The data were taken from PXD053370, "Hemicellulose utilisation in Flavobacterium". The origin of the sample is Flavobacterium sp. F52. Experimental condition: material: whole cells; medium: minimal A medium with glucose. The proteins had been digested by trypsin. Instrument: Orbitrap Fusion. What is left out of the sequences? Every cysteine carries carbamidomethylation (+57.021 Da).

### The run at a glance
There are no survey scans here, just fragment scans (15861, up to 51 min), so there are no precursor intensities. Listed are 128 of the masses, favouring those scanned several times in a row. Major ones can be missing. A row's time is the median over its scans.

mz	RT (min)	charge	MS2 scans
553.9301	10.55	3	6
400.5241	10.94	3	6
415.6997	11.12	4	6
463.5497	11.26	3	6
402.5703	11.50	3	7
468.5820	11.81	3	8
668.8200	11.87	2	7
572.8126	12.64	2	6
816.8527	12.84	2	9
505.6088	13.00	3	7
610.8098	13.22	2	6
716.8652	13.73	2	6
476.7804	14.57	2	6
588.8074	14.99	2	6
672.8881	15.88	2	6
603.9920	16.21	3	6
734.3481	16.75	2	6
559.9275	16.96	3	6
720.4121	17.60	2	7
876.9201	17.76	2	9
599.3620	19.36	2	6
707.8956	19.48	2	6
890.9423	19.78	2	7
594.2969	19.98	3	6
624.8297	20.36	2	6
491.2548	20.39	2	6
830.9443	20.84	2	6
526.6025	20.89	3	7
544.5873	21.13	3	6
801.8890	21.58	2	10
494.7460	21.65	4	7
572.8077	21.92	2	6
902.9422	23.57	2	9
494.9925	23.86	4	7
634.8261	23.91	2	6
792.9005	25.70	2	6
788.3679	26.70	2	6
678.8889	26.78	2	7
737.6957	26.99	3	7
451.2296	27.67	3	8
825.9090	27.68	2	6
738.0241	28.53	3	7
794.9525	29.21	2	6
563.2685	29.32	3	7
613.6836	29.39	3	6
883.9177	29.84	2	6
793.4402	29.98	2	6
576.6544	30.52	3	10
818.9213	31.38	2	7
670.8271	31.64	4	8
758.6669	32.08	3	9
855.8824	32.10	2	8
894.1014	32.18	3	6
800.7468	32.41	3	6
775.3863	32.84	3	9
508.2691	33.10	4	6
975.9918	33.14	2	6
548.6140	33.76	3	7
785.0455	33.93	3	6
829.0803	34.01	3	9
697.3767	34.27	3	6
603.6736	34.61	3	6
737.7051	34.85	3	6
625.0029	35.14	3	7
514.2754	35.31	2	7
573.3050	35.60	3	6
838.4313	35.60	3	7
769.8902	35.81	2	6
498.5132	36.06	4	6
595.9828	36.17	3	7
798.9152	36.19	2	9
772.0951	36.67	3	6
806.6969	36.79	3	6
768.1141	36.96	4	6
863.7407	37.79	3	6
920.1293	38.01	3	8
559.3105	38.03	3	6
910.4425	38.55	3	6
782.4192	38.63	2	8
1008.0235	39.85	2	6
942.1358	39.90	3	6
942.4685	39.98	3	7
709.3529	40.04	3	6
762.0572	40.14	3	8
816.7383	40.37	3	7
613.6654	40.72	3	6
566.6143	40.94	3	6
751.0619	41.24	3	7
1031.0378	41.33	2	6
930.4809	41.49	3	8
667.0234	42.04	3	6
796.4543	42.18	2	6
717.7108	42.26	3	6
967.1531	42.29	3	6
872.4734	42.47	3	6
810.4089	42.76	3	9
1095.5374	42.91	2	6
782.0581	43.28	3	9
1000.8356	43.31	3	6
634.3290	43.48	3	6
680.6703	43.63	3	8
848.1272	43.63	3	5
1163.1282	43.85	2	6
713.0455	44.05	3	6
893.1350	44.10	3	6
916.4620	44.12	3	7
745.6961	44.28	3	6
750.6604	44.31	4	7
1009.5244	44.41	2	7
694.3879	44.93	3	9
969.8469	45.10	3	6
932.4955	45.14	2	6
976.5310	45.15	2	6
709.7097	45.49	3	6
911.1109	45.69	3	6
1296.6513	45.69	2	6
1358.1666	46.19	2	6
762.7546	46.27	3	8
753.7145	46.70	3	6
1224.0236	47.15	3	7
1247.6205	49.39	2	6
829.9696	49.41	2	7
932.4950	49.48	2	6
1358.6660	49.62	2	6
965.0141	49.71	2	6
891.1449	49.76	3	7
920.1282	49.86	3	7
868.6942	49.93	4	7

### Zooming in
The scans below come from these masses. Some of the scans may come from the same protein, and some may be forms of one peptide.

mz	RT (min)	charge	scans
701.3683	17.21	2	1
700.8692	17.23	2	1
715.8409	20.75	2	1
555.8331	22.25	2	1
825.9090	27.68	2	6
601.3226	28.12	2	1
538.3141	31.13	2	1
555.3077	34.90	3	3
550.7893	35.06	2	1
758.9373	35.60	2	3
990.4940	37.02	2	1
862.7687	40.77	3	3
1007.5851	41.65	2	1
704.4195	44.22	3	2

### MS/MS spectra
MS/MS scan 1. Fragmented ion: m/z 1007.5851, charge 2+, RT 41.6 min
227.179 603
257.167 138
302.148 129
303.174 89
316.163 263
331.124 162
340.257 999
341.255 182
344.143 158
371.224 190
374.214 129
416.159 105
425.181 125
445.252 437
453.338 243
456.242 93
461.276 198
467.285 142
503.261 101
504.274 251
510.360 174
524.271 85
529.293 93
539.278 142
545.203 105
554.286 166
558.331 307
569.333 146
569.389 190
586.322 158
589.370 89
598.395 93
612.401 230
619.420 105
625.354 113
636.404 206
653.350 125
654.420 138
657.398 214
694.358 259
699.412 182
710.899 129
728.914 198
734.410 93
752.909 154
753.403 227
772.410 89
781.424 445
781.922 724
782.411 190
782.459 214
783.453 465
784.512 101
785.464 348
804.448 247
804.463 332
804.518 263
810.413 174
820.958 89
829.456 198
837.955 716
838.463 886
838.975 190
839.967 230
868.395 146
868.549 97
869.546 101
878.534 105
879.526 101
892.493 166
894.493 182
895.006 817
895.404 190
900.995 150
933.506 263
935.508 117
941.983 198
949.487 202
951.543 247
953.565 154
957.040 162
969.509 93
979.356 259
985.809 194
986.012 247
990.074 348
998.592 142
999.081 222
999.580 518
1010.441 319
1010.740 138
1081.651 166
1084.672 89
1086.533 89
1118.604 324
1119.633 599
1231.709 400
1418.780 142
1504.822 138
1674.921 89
Identified fragments: y2 +QR at 303.174; y3 +A at 374.214; y4 +A at 445.252; y5 +I at 558.331; y6 +V at 657.398; y7 +F at 804.463; y8 +E at 933.506; y10 +GK at 1118.604; y11 +L at 1231.709; y14 +SGE at 1504.822; y14^2 at 752.909; y15^2 +G at 781.424; y16 +L at 1674.921; y16^2 at 837.955; y17^2 +L at 894.493; b2 +IL at 227.179; b3 +L at 340.257; b4 +L at 453.338; b5 +G at 510.360; b7 +SG at 654.420; b8 +E at 783.453; b10 +LG at 953.565; b11 +K at 1081.651; b14^2 +EFV at 728.914; b15^2 +I at 785.464; y15-H2O^2 at 772.410; y16-NH3^2 at 829.456; b7-H2O at 636.404; b9-H2O at 878.534; precursor-H2O^2 at 998.592; precursor-NH3^2 at 999.081; GSGE internal at 331.124; LLGS internal at 371.224; KEFV internal at 504.274; y15^2 iso1 at 781.922; y16^2 iso1 at 838.463; precursor-NH3^2 iso1 at 999.580
Putative IDs:
  ILLLGSGELGKEFVIAAQR (prob. 99%)

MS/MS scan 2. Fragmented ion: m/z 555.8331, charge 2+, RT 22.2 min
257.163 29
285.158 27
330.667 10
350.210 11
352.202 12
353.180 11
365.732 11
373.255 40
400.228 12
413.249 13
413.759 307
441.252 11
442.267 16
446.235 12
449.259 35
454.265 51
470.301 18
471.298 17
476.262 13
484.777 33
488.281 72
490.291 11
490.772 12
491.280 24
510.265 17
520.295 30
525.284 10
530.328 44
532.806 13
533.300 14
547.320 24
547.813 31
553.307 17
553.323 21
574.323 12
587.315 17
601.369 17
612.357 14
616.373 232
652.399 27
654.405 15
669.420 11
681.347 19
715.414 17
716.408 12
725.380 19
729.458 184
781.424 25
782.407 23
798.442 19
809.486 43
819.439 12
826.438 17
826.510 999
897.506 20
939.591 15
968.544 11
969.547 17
Identified fragments: y3 +VVR at 373.255; y4 +D at 488.281; y5 +K at 616.373; y6 +L at 729.458; y7 +P at 826.510; y7^2 at 413.759; y8 +I at 939.591; y8^2 at 470.301; b3 +GNI at 285.158; y7-NH3 at 809.486; a3 at 257.163; precursor-NH3^2 at 547.320; KDVV internal at 442.267; PLKD internal at 454.265; PLKDVV internal at 652.399
Putative IDs:
  GNIPLKDVVR (prob. 99%)

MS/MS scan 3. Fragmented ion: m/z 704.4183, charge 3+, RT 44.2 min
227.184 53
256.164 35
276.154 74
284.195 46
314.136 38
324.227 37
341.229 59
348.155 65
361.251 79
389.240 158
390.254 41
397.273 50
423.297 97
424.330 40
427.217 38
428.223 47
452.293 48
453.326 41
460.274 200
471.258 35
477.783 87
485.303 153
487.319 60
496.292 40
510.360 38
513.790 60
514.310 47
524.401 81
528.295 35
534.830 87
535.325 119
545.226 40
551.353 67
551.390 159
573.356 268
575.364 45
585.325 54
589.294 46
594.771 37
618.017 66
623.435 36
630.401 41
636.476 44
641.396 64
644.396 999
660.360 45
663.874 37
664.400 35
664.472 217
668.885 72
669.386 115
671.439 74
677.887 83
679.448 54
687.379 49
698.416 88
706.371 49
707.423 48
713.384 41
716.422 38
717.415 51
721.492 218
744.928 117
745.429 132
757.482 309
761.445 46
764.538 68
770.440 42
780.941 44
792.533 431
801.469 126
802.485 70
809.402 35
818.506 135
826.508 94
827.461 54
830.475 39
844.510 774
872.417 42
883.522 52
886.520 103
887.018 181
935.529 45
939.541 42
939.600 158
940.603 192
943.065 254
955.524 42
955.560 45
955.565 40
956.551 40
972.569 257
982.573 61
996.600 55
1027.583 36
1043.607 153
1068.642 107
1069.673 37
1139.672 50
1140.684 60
Identified fragments: y2 +EK at 276.154; y3 +L at 389.240; y4 +A at 460.274; y5 +I at 573.356; y6 +A at 644.396; y7 +I at 757.482; y8 +S at 844.510; y9 +Q at 972.569; y10 +A at 1043.607; y12^2 +FE at 660.360; y15^2 +IGA at 780.941; y16^2 +V at 830.475; y17^2 +I at 887.018; y18^2 +P at 935.529; b5 at 551.390; b6 +I at 664.472; b7 +G at 721.492; b7^2 at 361.251; b8 +A at 792.533; b9 +F at 939.600; b10 +E at 1068.642; b10^2 at 534.830; b11 +A at 1139.672; b13^2 +QS at 677.887; y9-H2O^2 at 477.783; y10-NH3^2 at 513.790; b6-NH3^2 at 324.227; b13-H2O^2 at 668.885; b13-NH3^2 at 669.386; b15-NH3^2 at 761.445; a6 at 636.476; a8 at 764.538; precursor-H2O^3 at 698.416; AIA internal at 256.164; AFE internal at 348.155; LPIV internal at 423.297; PIVIGA internal at 551.353; b11 iso1 at 1140.684
Putative IDs:
  KLPIVIGAFEAQSIAIALEK (prob. 99%)

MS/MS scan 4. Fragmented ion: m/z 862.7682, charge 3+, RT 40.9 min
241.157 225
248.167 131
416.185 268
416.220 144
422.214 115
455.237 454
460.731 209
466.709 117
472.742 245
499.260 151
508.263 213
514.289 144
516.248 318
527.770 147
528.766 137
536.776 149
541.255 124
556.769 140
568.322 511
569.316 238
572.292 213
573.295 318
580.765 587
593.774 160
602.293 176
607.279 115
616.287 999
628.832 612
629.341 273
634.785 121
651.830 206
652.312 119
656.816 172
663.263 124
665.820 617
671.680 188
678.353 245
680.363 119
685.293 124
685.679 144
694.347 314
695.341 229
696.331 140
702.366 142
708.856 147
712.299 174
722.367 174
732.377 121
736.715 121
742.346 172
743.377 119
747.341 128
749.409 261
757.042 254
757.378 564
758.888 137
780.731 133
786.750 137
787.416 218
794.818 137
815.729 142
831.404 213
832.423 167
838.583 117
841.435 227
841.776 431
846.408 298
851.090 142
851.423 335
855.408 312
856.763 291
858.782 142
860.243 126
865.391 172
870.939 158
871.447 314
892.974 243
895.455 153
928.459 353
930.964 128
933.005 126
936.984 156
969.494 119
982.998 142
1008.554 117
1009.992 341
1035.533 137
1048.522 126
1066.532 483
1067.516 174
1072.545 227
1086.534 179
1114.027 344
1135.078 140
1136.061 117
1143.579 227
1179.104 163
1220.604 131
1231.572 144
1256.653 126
Identified fragments: no ion series assigned
Putative IDs: unidentified

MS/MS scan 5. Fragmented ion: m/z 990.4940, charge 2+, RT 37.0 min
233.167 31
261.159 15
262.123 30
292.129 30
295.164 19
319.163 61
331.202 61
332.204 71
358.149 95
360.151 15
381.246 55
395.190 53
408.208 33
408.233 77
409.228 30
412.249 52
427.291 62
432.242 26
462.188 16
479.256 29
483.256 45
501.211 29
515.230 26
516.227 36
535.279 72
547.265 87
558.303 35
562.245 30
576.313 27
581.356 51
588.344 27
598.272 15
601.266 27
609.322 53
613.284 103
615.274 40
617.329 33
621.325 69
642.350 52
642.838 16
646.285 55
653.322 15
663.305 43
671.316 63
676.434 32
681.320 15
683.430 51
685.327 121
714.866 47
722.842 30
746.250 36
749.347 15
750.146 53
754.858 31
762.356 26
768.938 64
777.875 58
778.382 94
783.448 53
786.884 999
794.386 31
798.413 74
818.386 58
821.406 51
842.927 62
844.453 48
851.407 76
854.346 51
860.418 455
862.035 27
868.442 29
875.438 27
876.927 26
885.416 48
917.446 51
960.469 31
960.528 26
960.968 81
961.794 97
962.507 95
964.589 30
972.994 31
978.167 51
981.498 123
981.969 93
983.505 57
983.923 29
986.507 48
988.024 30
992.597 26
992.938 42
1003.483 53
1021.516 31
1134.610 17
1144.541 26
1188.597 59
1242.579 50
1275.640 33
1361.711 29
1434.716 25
Identified fragments: y3 +PSK at 331.202; y4 +T at 432.242; y5 +D at 547.265; y8 +YLH at 960.469; y14^2 at 786.884; y15^2 +F at 860.418; b2 +FL at 261.159; b3 +F at 408.233; b16^2 at 917.446; y14-H2O^2 at 777.875; y14-NH3^2 at 778.382; y15-H2O^2 at 851.407; b9-NH3 at 1003.483; a2 at 233.167; precursor-H2O^2 at 981.498; precursor-NH3^2 at 981.969
Putative IDs:
  FLFPNSSNIYLHDTPSK (prob. 90%)

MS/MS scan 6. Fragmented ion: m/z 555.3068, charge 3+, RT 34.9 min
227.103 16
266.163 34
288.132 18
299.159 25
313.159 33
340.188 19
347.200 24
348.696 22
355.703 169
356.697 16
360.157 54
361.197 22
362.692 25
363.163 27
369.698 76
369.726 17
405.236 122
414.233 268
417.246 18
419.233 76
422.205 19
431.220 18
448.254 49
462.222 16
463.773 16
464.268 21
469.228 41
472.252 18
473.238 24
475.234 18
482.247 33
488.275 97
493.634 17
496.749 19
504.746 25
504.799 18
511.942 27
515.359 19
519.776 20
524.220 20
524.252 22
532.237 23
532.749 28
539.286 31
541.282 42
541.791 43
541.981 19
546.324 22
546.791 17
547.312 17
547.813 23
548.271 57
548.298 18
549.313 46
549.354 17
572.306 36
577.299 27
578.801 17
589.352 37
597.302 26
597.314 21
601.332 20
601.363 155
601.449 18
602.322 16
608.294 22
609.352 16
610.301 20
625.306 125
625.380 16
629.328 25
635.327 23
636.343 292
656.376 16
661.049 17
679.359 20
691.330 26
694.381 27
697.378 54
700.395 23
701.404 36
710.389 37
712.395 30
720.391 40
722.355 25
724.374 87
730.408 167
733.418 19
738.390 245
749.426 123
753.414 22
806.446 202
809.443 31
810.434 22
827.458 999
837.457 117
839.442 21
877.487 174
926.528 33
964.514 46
Identified fragments: y4 at 488.275; y5 +I at 601.363; y6 +E at 730.408; y7 +P at 827.458; y7^2 at 414.233; y8 +V at 926.528; y8^2 at 463.773; b2 +HK at 266.163; b5 +PDF at 625.306; b5^2 at 313.159; b6 +I at 738.390; b6^2 at 369.698; b7 +V at 837.457; b7^2 at 419.233; y6-H2O at 712.395; y6-H2O^2 at 356.697; y7-H2O at 809.443; y7-NH3 at 810.434; a5 at 597.314; PE internal at 227.103; PEI internal at 340.188; PEIE internal at 469.228; PDFI internal at 473.238; PDFIV internal at 572.306
Putative IDs:
  HKPDFIVPEIEAIR (prob. 99%)

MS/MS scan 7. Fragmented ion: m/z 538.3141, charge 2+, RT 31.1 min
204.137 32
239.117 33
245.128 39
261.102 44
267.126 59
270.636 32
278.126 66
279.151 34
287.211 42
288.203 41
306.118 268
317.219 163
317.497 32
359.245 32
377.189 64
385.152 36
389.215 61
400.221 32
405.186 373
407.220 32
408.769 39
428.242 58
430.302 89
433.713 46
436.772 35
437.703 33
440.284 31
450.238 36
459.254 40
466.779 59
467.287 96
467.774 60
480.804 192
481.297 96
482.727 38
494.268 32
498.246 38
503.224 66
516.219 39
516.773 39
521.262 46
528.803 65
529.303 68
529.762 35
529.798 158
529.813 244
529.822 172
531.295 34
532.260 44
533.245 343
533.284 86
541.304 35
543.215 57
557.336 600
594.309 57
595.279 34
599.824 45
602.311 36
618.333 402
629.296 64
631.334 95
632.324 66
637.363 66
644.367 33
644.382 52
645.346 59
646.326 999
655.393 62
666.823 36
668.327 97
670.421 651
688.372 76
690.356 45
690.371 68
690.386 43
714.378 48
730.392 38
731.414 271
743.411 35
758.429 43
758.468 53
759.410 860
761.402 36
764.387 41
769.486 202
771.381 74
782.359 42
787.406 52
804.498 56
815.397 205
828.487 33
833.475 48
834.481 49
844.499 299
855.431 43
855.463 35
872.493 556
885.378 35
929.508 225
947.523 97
Identified fragments: y2 +GK at 204.137; y3 +L at 317.219; y4 +L at 430.302; y7 +FNI at 804.498; y8^2 +R at 480.804; b4 at 533.245; b4^2 at 267.126; b5 +I at 646.326; b6 +L at 759.410; b7 +L at 872.493; b8 +G at 929.508; b4-NH3 at 516.219; b5-NH3 at 629.296; b7-NH3 at 855.463; b7-NH3^2 at 428.242; a5 at 618.333; a6 at 731.414; a7 at 844.499; precursor-H2O^2 at 529.303; precursor-NH3^2 at 529.798
Putative IDs:
  DRFNILLGK (prob. 99%)

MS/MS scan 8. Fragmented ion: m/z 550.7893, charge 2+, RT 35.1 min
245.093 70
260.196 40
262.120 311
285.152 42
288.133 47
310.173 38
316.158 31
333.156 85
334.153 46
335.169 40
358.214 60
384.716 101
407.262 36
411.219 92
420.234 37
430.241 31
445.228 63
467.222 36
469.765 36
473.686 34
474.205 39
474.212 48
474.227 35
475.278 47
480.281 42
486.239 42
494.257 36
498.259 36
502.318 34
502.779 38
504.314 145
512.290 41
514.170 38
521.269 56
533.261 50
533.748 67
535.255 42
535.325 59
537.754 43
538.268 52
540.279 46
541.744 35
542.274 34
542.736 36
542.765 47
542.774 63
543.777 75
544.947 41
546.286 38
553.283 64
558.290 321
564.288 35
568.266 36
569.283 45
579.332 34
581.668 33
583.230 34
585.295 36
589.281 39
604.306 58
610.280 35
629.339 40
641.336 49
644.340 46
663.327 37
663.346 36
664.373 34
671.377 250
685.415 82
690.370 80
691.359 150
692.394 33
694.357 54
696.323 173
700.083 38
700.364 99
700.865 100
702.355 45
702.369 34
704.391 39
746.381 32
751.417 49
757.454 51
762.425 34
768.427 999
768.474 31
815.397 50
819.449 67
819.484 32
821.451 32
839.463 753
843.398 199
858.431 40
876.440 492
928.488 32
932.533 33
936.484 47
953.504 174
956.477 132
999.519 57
Identified fragments: y2 +YK at 310.173; y3 +T at 411.219; y4 +F at 558.290; y5 +I at 671.377; y6 +P at 768.427; y6^2 at 384.716; y7 +A at 839.463; y7^2 at 420.234; y8 +N at 953.504; b2 +FN at 262.120; b3 +A at 333.156; b6 +PIF at 690.370; y4-H2O at 540.279; y6-NH3 at 751.417; y7-H2O at 821.451; y8-NH3 at 936.484; b2-NH3 at 245.093; precursor-NH3^2 at 542.274; PIF internal at 358.214
Putative IDs:
  FNAPIFTYK (prob. 99%)

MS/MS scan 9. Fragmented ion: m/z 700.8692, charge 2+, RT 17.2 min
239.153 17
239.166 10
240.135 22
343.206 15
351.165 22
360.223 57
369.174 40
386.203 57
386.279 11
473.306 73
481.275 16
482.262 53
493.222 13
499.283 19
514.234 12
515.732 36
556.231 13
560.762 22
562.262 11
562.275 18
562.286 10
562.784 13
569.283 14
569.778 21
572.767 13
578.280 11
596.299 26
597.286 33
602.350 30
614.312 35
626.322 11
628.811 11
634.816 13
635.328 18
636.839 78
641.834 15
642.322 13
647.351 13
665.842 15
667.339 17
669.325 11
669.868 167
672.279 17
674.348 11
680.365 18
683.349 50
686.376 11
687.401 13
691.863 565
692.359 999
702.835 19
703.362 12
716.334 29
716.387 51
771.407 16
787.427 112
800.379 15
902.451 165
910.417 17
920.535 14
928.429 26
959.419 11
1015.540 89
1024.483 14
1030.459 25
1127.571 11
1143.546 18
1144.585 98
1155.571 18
Identified fragments: y3 +NVK at 360.223; y4 +L at 473.306; y5 +E at 602.350; y6 +N at 716.387; y7 +A at 787.427; y8 +D at 902.451; y9 +I at 1015.540; y10 +E at 1144.585; y11^2 +K at 636.839; b3 +QKE at 386.203; b4 +I at 499.283; b5 +D at 614.312; b8 +ANE at 928.429; b10 +LN at 1155.571; b10^2 at 578.280; y10-NH3 at 1127.571; b2-H2O at 239.153; b2-NH3 at 240.135; b3-NH3 at 369.174; b4-H2O at 481.275; b4-NH3 at 482.262; b5-H2O at 596.299; b5-NH3 at 597.286; b6-H2O at 667.339; b8-H2O at 910.417; b9-NH3 at 1024.483; b10-H2O^2 at 569.283; b10-NH3^2 at 569.778; precursor-H2O^2 at 691.863; precursor-NH3^2 at 692.359
Putative IDs:
  QKEIDANELNVK (prob. 99%)

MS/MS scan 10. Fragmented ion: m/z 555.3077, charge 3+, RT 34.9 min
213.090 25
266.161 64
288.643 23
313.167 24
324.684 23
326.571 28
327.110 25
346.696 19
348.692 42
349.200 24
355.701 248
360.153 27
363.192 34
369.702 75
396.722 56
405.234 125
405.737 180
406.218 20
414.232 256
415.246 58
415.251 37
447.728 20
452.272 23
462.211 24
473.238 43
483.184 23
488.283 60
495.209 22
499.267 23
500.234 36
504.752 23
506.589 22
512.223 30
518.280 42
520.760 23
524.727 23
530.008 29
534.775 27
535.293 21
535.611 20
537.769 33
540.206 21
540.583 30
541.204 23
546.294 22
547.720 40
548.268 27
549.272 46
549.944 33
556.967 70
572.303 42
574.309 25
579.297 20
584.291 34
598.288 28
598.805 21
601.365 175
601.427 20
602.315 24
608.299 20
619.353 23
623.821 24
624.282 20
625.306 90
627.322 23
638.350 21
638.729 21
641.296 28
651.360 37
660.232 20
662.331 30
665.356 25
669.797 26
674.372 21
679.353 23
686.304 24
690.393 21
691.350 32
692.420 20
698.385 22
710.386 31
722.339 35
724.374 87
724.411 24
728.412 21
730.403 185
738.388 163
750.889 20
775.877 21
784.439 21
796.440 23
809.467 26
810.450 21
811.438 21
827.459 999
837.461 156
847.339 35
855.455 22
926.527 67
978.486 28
The same precursor as scan 6 and at about the same time. Recurring here: scan 6's b6^2, b7, y4, y5, y6, y7, y7^2 and y8.
Identified fragments: y4 at 488.283; y5 +I at 601.365; y6 +E at 730.403; y7 +P at 827.459; y7^2 at 414.232; y8 +V at 926.527; y11^2 +DFI at 651.360; b2 +HK at 266.161; b5 +PDF at 625.306; b6 +I at 738.388; b6^2 at 369.702; b7 +V at 837.461; y7-H2O^2 at 405.234; a7 at 809.467; PDF internal at 360.153; PDFI internal at 473.238; PDFIV internal at 572.303
Putative IDs:
  HKPDFIVPEIEAIR (prob. 99%)

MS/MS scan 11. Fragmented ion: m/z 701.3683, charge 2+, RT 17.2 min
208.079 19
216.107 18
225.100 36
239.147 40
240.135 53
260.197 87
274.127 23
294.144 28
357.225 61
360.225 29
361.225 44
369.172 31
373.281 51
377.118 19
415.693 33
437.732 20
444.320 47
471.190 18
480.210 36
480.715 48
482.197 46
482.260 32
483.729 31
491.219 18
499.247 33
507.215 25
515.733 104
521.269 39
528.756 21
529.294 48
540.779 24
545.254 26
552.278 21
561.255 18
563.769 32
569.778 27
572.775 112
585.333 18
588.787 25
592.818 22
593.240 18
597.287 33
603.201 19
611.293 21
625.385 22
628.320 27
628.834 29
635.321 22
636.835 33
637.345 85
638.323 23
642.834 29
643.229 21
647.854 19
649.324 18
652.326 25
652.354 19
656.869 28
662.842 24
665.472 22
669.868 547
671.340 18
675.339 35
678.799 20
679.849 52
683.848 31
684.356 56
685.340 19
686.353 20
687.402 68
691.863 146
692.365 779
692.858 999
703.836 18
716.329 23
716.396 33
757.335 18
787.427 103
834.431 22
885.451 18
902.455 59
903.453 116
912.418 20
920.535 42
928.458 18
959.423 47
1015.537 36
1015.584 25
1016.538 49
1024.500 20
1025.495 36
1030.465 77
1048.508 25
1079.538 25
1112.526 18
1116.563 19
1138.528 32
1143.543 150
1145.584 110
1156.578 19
Identified fragments: y3 +NVK at 360.225; y6 +NEL at 716.396; y7 +A at 787.427; y8 +D at 902.455; y9 +I at 1015.537; y11^2 +KE at 636.835; b6 at 685.340; b9^2 +NEL at 521.269; y5-NH3 at 585.333; y11-NH3^2 at 628.320; b2-H2O at 239.147; b2-NH3 at 240.135; b3-NH3 at 369.172; b4-NH3 at 482.260; b5-NH3 at 597.287; b9-NH3 at 1024.500; b10-NH3 at 1138.528; b10-NH3^2 at 569.778; precursor-H2O^2 at 691.863; precursor-NH3^2 at 692.365; y8 iso1 at 903.453; y9 iso1 at 1016.538; b9-NH3 iso1 at 1025.495
Putative IDs:
  QKEIDANELNVK via the M+1 peak (prob. 60%)
  another sequence or form (prob. 40%)

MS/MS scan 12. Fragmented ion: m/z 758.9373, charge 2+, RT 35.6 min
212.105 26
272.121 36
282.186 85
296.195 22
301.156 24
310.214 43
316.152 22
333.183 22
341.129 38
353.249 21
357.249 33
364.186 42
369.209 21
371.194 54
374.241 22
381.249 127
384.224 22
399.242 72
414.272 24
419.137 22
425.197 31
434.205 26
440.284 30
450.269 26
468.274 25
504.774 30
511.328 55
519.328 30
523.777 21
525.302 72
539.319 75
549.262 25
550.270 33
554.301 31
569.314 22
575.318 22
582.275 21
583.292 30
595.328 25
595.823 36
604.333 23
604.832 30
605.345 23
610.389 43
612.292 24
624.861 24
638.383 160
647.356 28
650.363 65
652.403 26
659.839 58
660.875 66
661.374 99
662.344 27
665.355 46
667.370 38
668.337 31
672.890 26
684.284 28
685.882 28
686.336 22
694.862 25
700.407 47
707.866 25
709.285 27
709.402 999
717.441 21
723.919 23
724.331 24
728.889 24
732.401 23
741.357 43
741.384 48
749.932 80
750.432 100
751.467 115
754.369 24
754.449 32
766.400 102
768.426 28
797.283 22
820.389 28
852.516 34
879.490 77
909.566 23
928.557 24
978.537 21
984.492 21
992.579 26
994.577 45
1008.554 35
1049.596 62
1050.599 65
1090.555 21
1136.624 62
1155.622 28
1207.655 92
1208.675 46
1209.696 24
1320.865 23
Identified fragments: y3 +DAK at 333.183; y6 +GKF at 665.355; y7 +T at 766.400; y8 +L at 879.490; y9 +L at 992.579; y10 +G at 1049.596; y11 +S at 1136.624; y12 +A at 1207.655; y12^2 at 604.333; y13^2 +L at 660.875; y14^2 +P at 709.402; b3 +VPL at 310.214; b4 +A at 381.249; b5 +S at 468.274; b6 +G at 525.302; b7 +L at 638.383; b8 +L at 751.467; b9 +T at 852.516; b11^2 +GK at 519.328; b13^2 +FD at 650.363; b14^2 +A at 685.882; y3-NH3 at 316.152; y6-H2O at 647.356; y12-H2O^2 at 595.328; y12-NH3^2 at 595.823; y14-H2O^2 at 700.407; b5-H2O at 450.269; a5 at 440.284; a7 at 610.389; precursor-H2O^2 at 749.932; precursor-NH3^2 at 750.432; PLAS internal at 369.209; PLASGL internal at 539.319; y12^2 iso1 at 604.832; y13^2 iso1 at 661.374; y10 iso1 at 1050.599
Putative IDs:
  VPLASGLLTGKFDAK (prob. 99%)

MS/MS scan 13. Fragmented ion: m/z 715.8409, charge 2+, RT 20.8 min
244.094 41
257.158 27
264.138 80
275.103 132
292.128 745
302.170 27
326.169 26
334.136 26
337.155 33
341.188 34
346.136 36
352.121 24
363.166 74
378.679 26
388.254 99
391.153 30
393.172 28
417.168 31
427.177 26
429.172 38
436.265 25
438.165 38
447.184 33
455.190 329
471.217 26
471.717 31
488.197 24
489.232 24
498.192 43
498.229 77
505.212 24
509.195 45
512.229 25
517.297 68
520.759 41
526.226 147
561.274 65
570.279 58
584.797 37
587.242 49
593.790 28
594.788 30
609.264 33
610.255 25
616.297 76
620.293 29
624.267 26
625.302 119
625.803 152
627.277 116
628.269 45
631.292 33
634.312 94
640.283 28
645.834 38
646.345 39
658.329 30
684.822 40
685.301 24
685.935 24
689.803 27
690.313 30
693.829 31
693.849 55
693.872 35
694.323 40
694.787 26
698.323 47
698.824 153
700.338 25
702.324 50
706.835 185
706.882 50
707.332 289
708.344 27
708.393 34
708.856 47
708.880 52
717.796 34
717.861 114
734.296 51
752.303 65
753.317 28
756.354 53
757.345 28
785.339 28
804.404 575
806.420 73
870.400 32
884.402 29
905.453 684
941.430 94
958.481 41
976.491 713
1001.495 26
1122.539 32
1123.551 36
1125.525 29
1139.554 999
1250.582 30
Identified fragments: y3 +LQK at 388.254; y4 +E at 517.297; y5 +E at 646.345; y7 +SA at 804.404; y8 +T at 905.453; y9 +A at 976.491; y10 +Y at 1139.554; y10^2 at 570.279; y11^2 +Q at 634.312; b2 +YQ at 292.128; b3 +Y at 455.190; b4 +A at 526.226; b5 +T at 627.277; b7 +SA at 785.339; y2-H2O at 257.158; y6-NH3 at 700.338; y9-H2O at 958.481; y10-NH3 at 1122.539; y10-H2O^2 at 561.274; y11-NH3 at 1250.582; y11-H2O^2 at 625.302; y11-NH3^2 at 625.803; b2-NH3 at 275.103; b3-NH3 at 438.165; b4-NH3 at 509.195; b5-H2O at 609.264; b5-NH3 at 610.255; a4 at 498.229; a7 at 757.345; precursor-H2O^2 at 706.835; precursor-NH3^2 at 707.332; QYA internal at 363.166; y10-NH3 iso1 at 1123.551
Putative IDs:
  YQYATSAEELQK (prob. 99%)

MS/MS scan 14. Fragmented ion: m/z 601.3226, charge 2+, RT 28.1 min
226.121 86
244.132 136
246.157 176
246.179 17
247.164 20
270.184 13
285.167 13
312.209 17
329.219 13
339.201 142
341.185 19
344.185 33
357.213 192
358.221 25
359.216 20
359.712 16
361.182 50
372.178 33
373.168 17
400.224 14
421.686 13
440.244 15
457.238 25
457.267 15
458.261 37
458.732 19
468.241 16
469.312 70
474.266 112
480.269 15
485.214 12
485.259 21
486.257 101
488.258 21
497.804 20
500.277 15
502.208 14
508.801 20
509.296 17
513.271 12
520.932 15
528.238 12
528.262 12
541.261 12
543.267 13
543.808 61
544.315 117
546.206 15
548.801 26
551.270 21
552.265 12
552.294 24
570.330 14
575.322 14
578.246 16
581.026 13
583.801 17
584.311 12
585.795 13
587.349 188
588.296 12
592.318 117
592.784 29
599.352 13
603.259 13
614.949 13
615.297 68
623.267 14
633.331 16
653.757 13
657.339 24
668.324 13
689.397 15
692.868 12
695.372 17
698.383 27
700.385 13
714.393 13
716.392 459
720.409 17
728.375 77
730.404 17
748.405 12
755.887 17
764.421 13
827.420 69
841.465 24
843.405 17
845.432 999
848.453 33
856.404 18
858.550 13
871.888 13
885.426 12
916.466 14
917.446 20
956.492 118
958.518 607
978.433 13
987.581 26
Identified fragments: y2 +AR at 246.157; y3 +D at 361.182; y4 +I at 474.266; y5 +I at 587.349; y6 +E at 716.392; y7 +E at 845.432; y8 +I at 958.518; y9^2 +K at 543.808; b2 +DK at 244.132; b3 +I at 357.213; b4 +E at 486.257; b5 +E at 615.297; b6 +I at 728.375; b7 +I at 841.465; b8 +D at 956.492; y4-NH3 at 457.238; y6-H2O at 698.383; y7-H2O at 827.420; b2-H2O at 226.121; b3-H2O at 339.201; b4-H2O at 468.241; a3 at 329.219; a4 at 458.261; a6 at 700.385; precursor-H2O^2 at 592.318; IEE internal at 372.178; IEEI internal at 485.259
Putative IDs:
  DKIEEIIDAR (prob. 99%)

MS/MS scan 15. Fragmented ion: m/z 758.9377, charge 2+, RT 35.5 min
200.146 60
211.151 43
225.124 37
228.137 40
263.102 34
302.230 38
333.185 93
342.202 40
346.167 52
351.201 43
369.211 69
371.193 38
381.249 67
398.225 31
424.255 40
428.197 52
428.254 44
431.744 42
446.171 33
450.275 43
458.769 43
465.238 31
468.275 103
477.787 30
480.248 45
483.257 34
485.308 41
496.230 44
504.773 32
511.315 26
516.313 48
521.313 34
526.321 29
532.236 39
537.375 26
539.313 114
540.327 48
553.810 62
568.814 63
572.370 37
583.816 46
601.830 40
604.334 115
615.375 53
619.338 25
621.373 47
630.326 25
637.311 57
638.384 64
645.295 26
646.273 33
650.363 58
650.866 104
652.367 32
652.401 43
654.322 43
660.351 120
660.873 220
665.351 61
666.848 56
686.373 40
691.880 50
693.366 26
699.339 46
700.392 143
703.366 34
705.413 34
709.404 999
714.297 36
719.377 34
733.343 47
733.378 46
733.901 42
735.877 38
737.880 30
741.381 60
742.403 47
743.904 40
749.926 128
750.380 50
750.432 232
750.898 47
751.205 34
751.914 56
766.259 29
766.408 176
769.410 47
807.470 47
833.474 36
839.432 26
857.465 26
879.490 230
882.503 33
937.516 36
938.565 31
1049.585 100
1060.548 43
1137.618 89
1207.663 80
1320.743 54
Same precursor as scan 12 and at about the same time. Shared peaks include scan 12's y6, y7, y8, y10, y12, y12^2, y13^2 and y14^2.
Identified fragments: y4 at 480.248; y6 +GK at 665.351; y7 +T at 766.408; y8 +L at 879.490; y10 +GL at 1049.585; y11^2 +S at 568.814; y12 +A at 1207.663; y12^2 at 604.334; y13 +L at 1320.743; y13^2 at 660.873; y14^2 +P at 709.404; b4 at 381.249; b5 +S at 468.275; b7 +GL at 638.384; b13^2 at 650.363; y8-NH3^2 at 431.744; y13-NH3^2 at 652.367; y14-H2O^2 at 700.392; b5-H2O at 450.275; precursor-H2O^2 at 749.926; precursor-NH3^2 at 750.432; FD internal at 263.102; PLAS internal at 369.211; PLASGL internal at 539.313
Putative IDs:
  VPLASGLLTGKFDAK (prob. 99%)

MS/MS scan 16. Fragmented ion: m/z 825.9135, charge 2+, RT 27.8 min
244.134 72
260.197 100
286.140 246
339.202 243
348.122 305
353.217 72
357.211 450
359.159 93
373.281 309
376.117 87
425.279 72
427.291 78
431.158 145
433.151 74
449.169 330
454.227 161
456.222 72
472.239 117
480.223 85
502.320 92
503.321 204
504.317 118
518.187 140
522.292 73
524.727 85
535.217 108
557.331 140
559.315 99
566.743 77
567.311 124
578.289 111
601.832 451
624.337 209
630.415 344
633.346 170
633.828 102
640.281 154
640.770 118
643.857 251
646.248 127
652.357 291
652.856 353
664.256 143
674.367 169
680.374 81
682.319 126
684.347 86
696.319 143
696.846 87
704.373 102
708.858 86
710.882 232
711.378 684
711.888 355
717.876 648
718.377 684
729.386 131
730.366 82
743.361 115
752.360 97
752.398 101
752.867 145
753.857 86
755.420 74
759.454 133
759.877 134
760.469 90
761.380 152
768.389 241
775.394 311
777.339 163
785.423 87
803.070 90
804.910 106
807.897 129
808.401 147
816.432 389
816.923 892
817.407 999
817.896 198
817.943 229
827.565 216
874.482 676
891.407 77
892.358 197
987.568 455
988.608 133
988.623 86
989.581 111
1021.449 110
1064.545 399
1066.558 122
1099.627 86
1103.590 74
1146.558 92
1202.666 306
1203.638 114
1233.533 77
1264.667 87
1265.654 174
Identified fragments: y2 +LK at 260.197; y3 +L at 373.281; y4 +E at 502.320; y5 +K at 630.415; y6 +E at 759.454; y7 +D at 874.482; y8 +L at 987.568; y10 +SQ at 1202.666; y10^2 at 601.832; y11^2 +T at 652.357; y12^2 +M at 717.876; y13^2 +D at 775.394; b3 +TDM at 348.122; b4 +T at 449.169; b6 +SQ at 664.256; b7 +L at 777.339; b8 +D at 892.358; b12^2 at 696.319; b13^2 +L at 752.867; b4-H2O at 431.158; b5-H2O at 518.187; b6-H2O at 646.248; b10-NH3^2 at 566.743; precursor-NH3^2 at 817.407; y11^2 iso1 at 652.856; y12^2 iso1 at 718.377
Putative IDs:
  TDMTSQLDEKELLK (prob. 99%)

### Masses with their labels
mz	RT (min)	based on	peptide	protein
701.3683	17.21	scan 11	QKEIDANELNVK via the M+1 peak (uncertain)	czcC, if the peptide is right
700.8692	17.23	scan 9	QKEIDANELNVK	czcC
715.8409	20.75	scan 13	YQYATSAEELQK	purT
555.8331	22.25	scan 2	GNIPLKDVVR	czcC
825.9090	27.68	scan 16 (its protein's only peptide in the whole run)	TDMTSQLDEKELLK	Short-chain dehydrogenase/reductase SDR (A0A444W2L7) (rests on one peptide)
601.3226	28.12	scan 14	DKIEEIIDAR	UvrB/uvrC motif protein (A0AAC9GIK7)
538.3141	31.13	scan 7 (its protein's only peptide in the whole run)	DRFNILLGK	Cell wall polymerase (A0AA94JQ07) (rests on one peptide)
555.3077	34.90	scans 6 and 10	HKPDFIVPEIEAIR	purT
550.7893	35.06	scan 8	FNAPIFTYK	UvrB/uvrC motif protein (A0AAC9GIK7)
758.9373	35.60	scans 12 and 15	VPLASGLLTGKFDAK	-
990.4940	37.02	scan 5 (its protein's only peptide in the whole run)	FLFPNSSNIYLHDTPSK	Murein L,D-transpeptidase (A0AAC9D3B3) (rests on one peptide)
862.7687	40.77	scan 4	not assigned	-
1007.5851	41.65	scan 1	ILLLGSGELGKEFVIAAQR	purT
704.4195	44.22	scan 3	KLPIVIGAFEAQSIAIALEK	UvrB/uvrC motif protein (A0AAC9GIK7)

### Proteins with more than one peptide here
- Scans 1, 6, 10 and 13: 3 peptides of Formate-dependent phosphoribosylglycinamide formyltransferase (purT, A0A444W1P2, Flavobacterium anhuiense). These scans cover residues 3-21, 62-75 and 120-131 of its 386 residues.
- Scans 2 and 9: 2 peptides of Cobalt-zinc-cadmium resistance protein CzcC (czcC, A0AAC9D332, Flavobacterium anhuiense). These scans cover residues 168-177 and 251-262 of its 415 residues. Scan 11 may belong here too.
- Scans 3, 8 and 14: 3 peptides of UvrB/uvrC motif protein (BB050_01146, A0AAC9GIK7, Flavobacterium anhuiense). These scans cover residues 40-59, 105-114 and 125-133 of its 214 residues.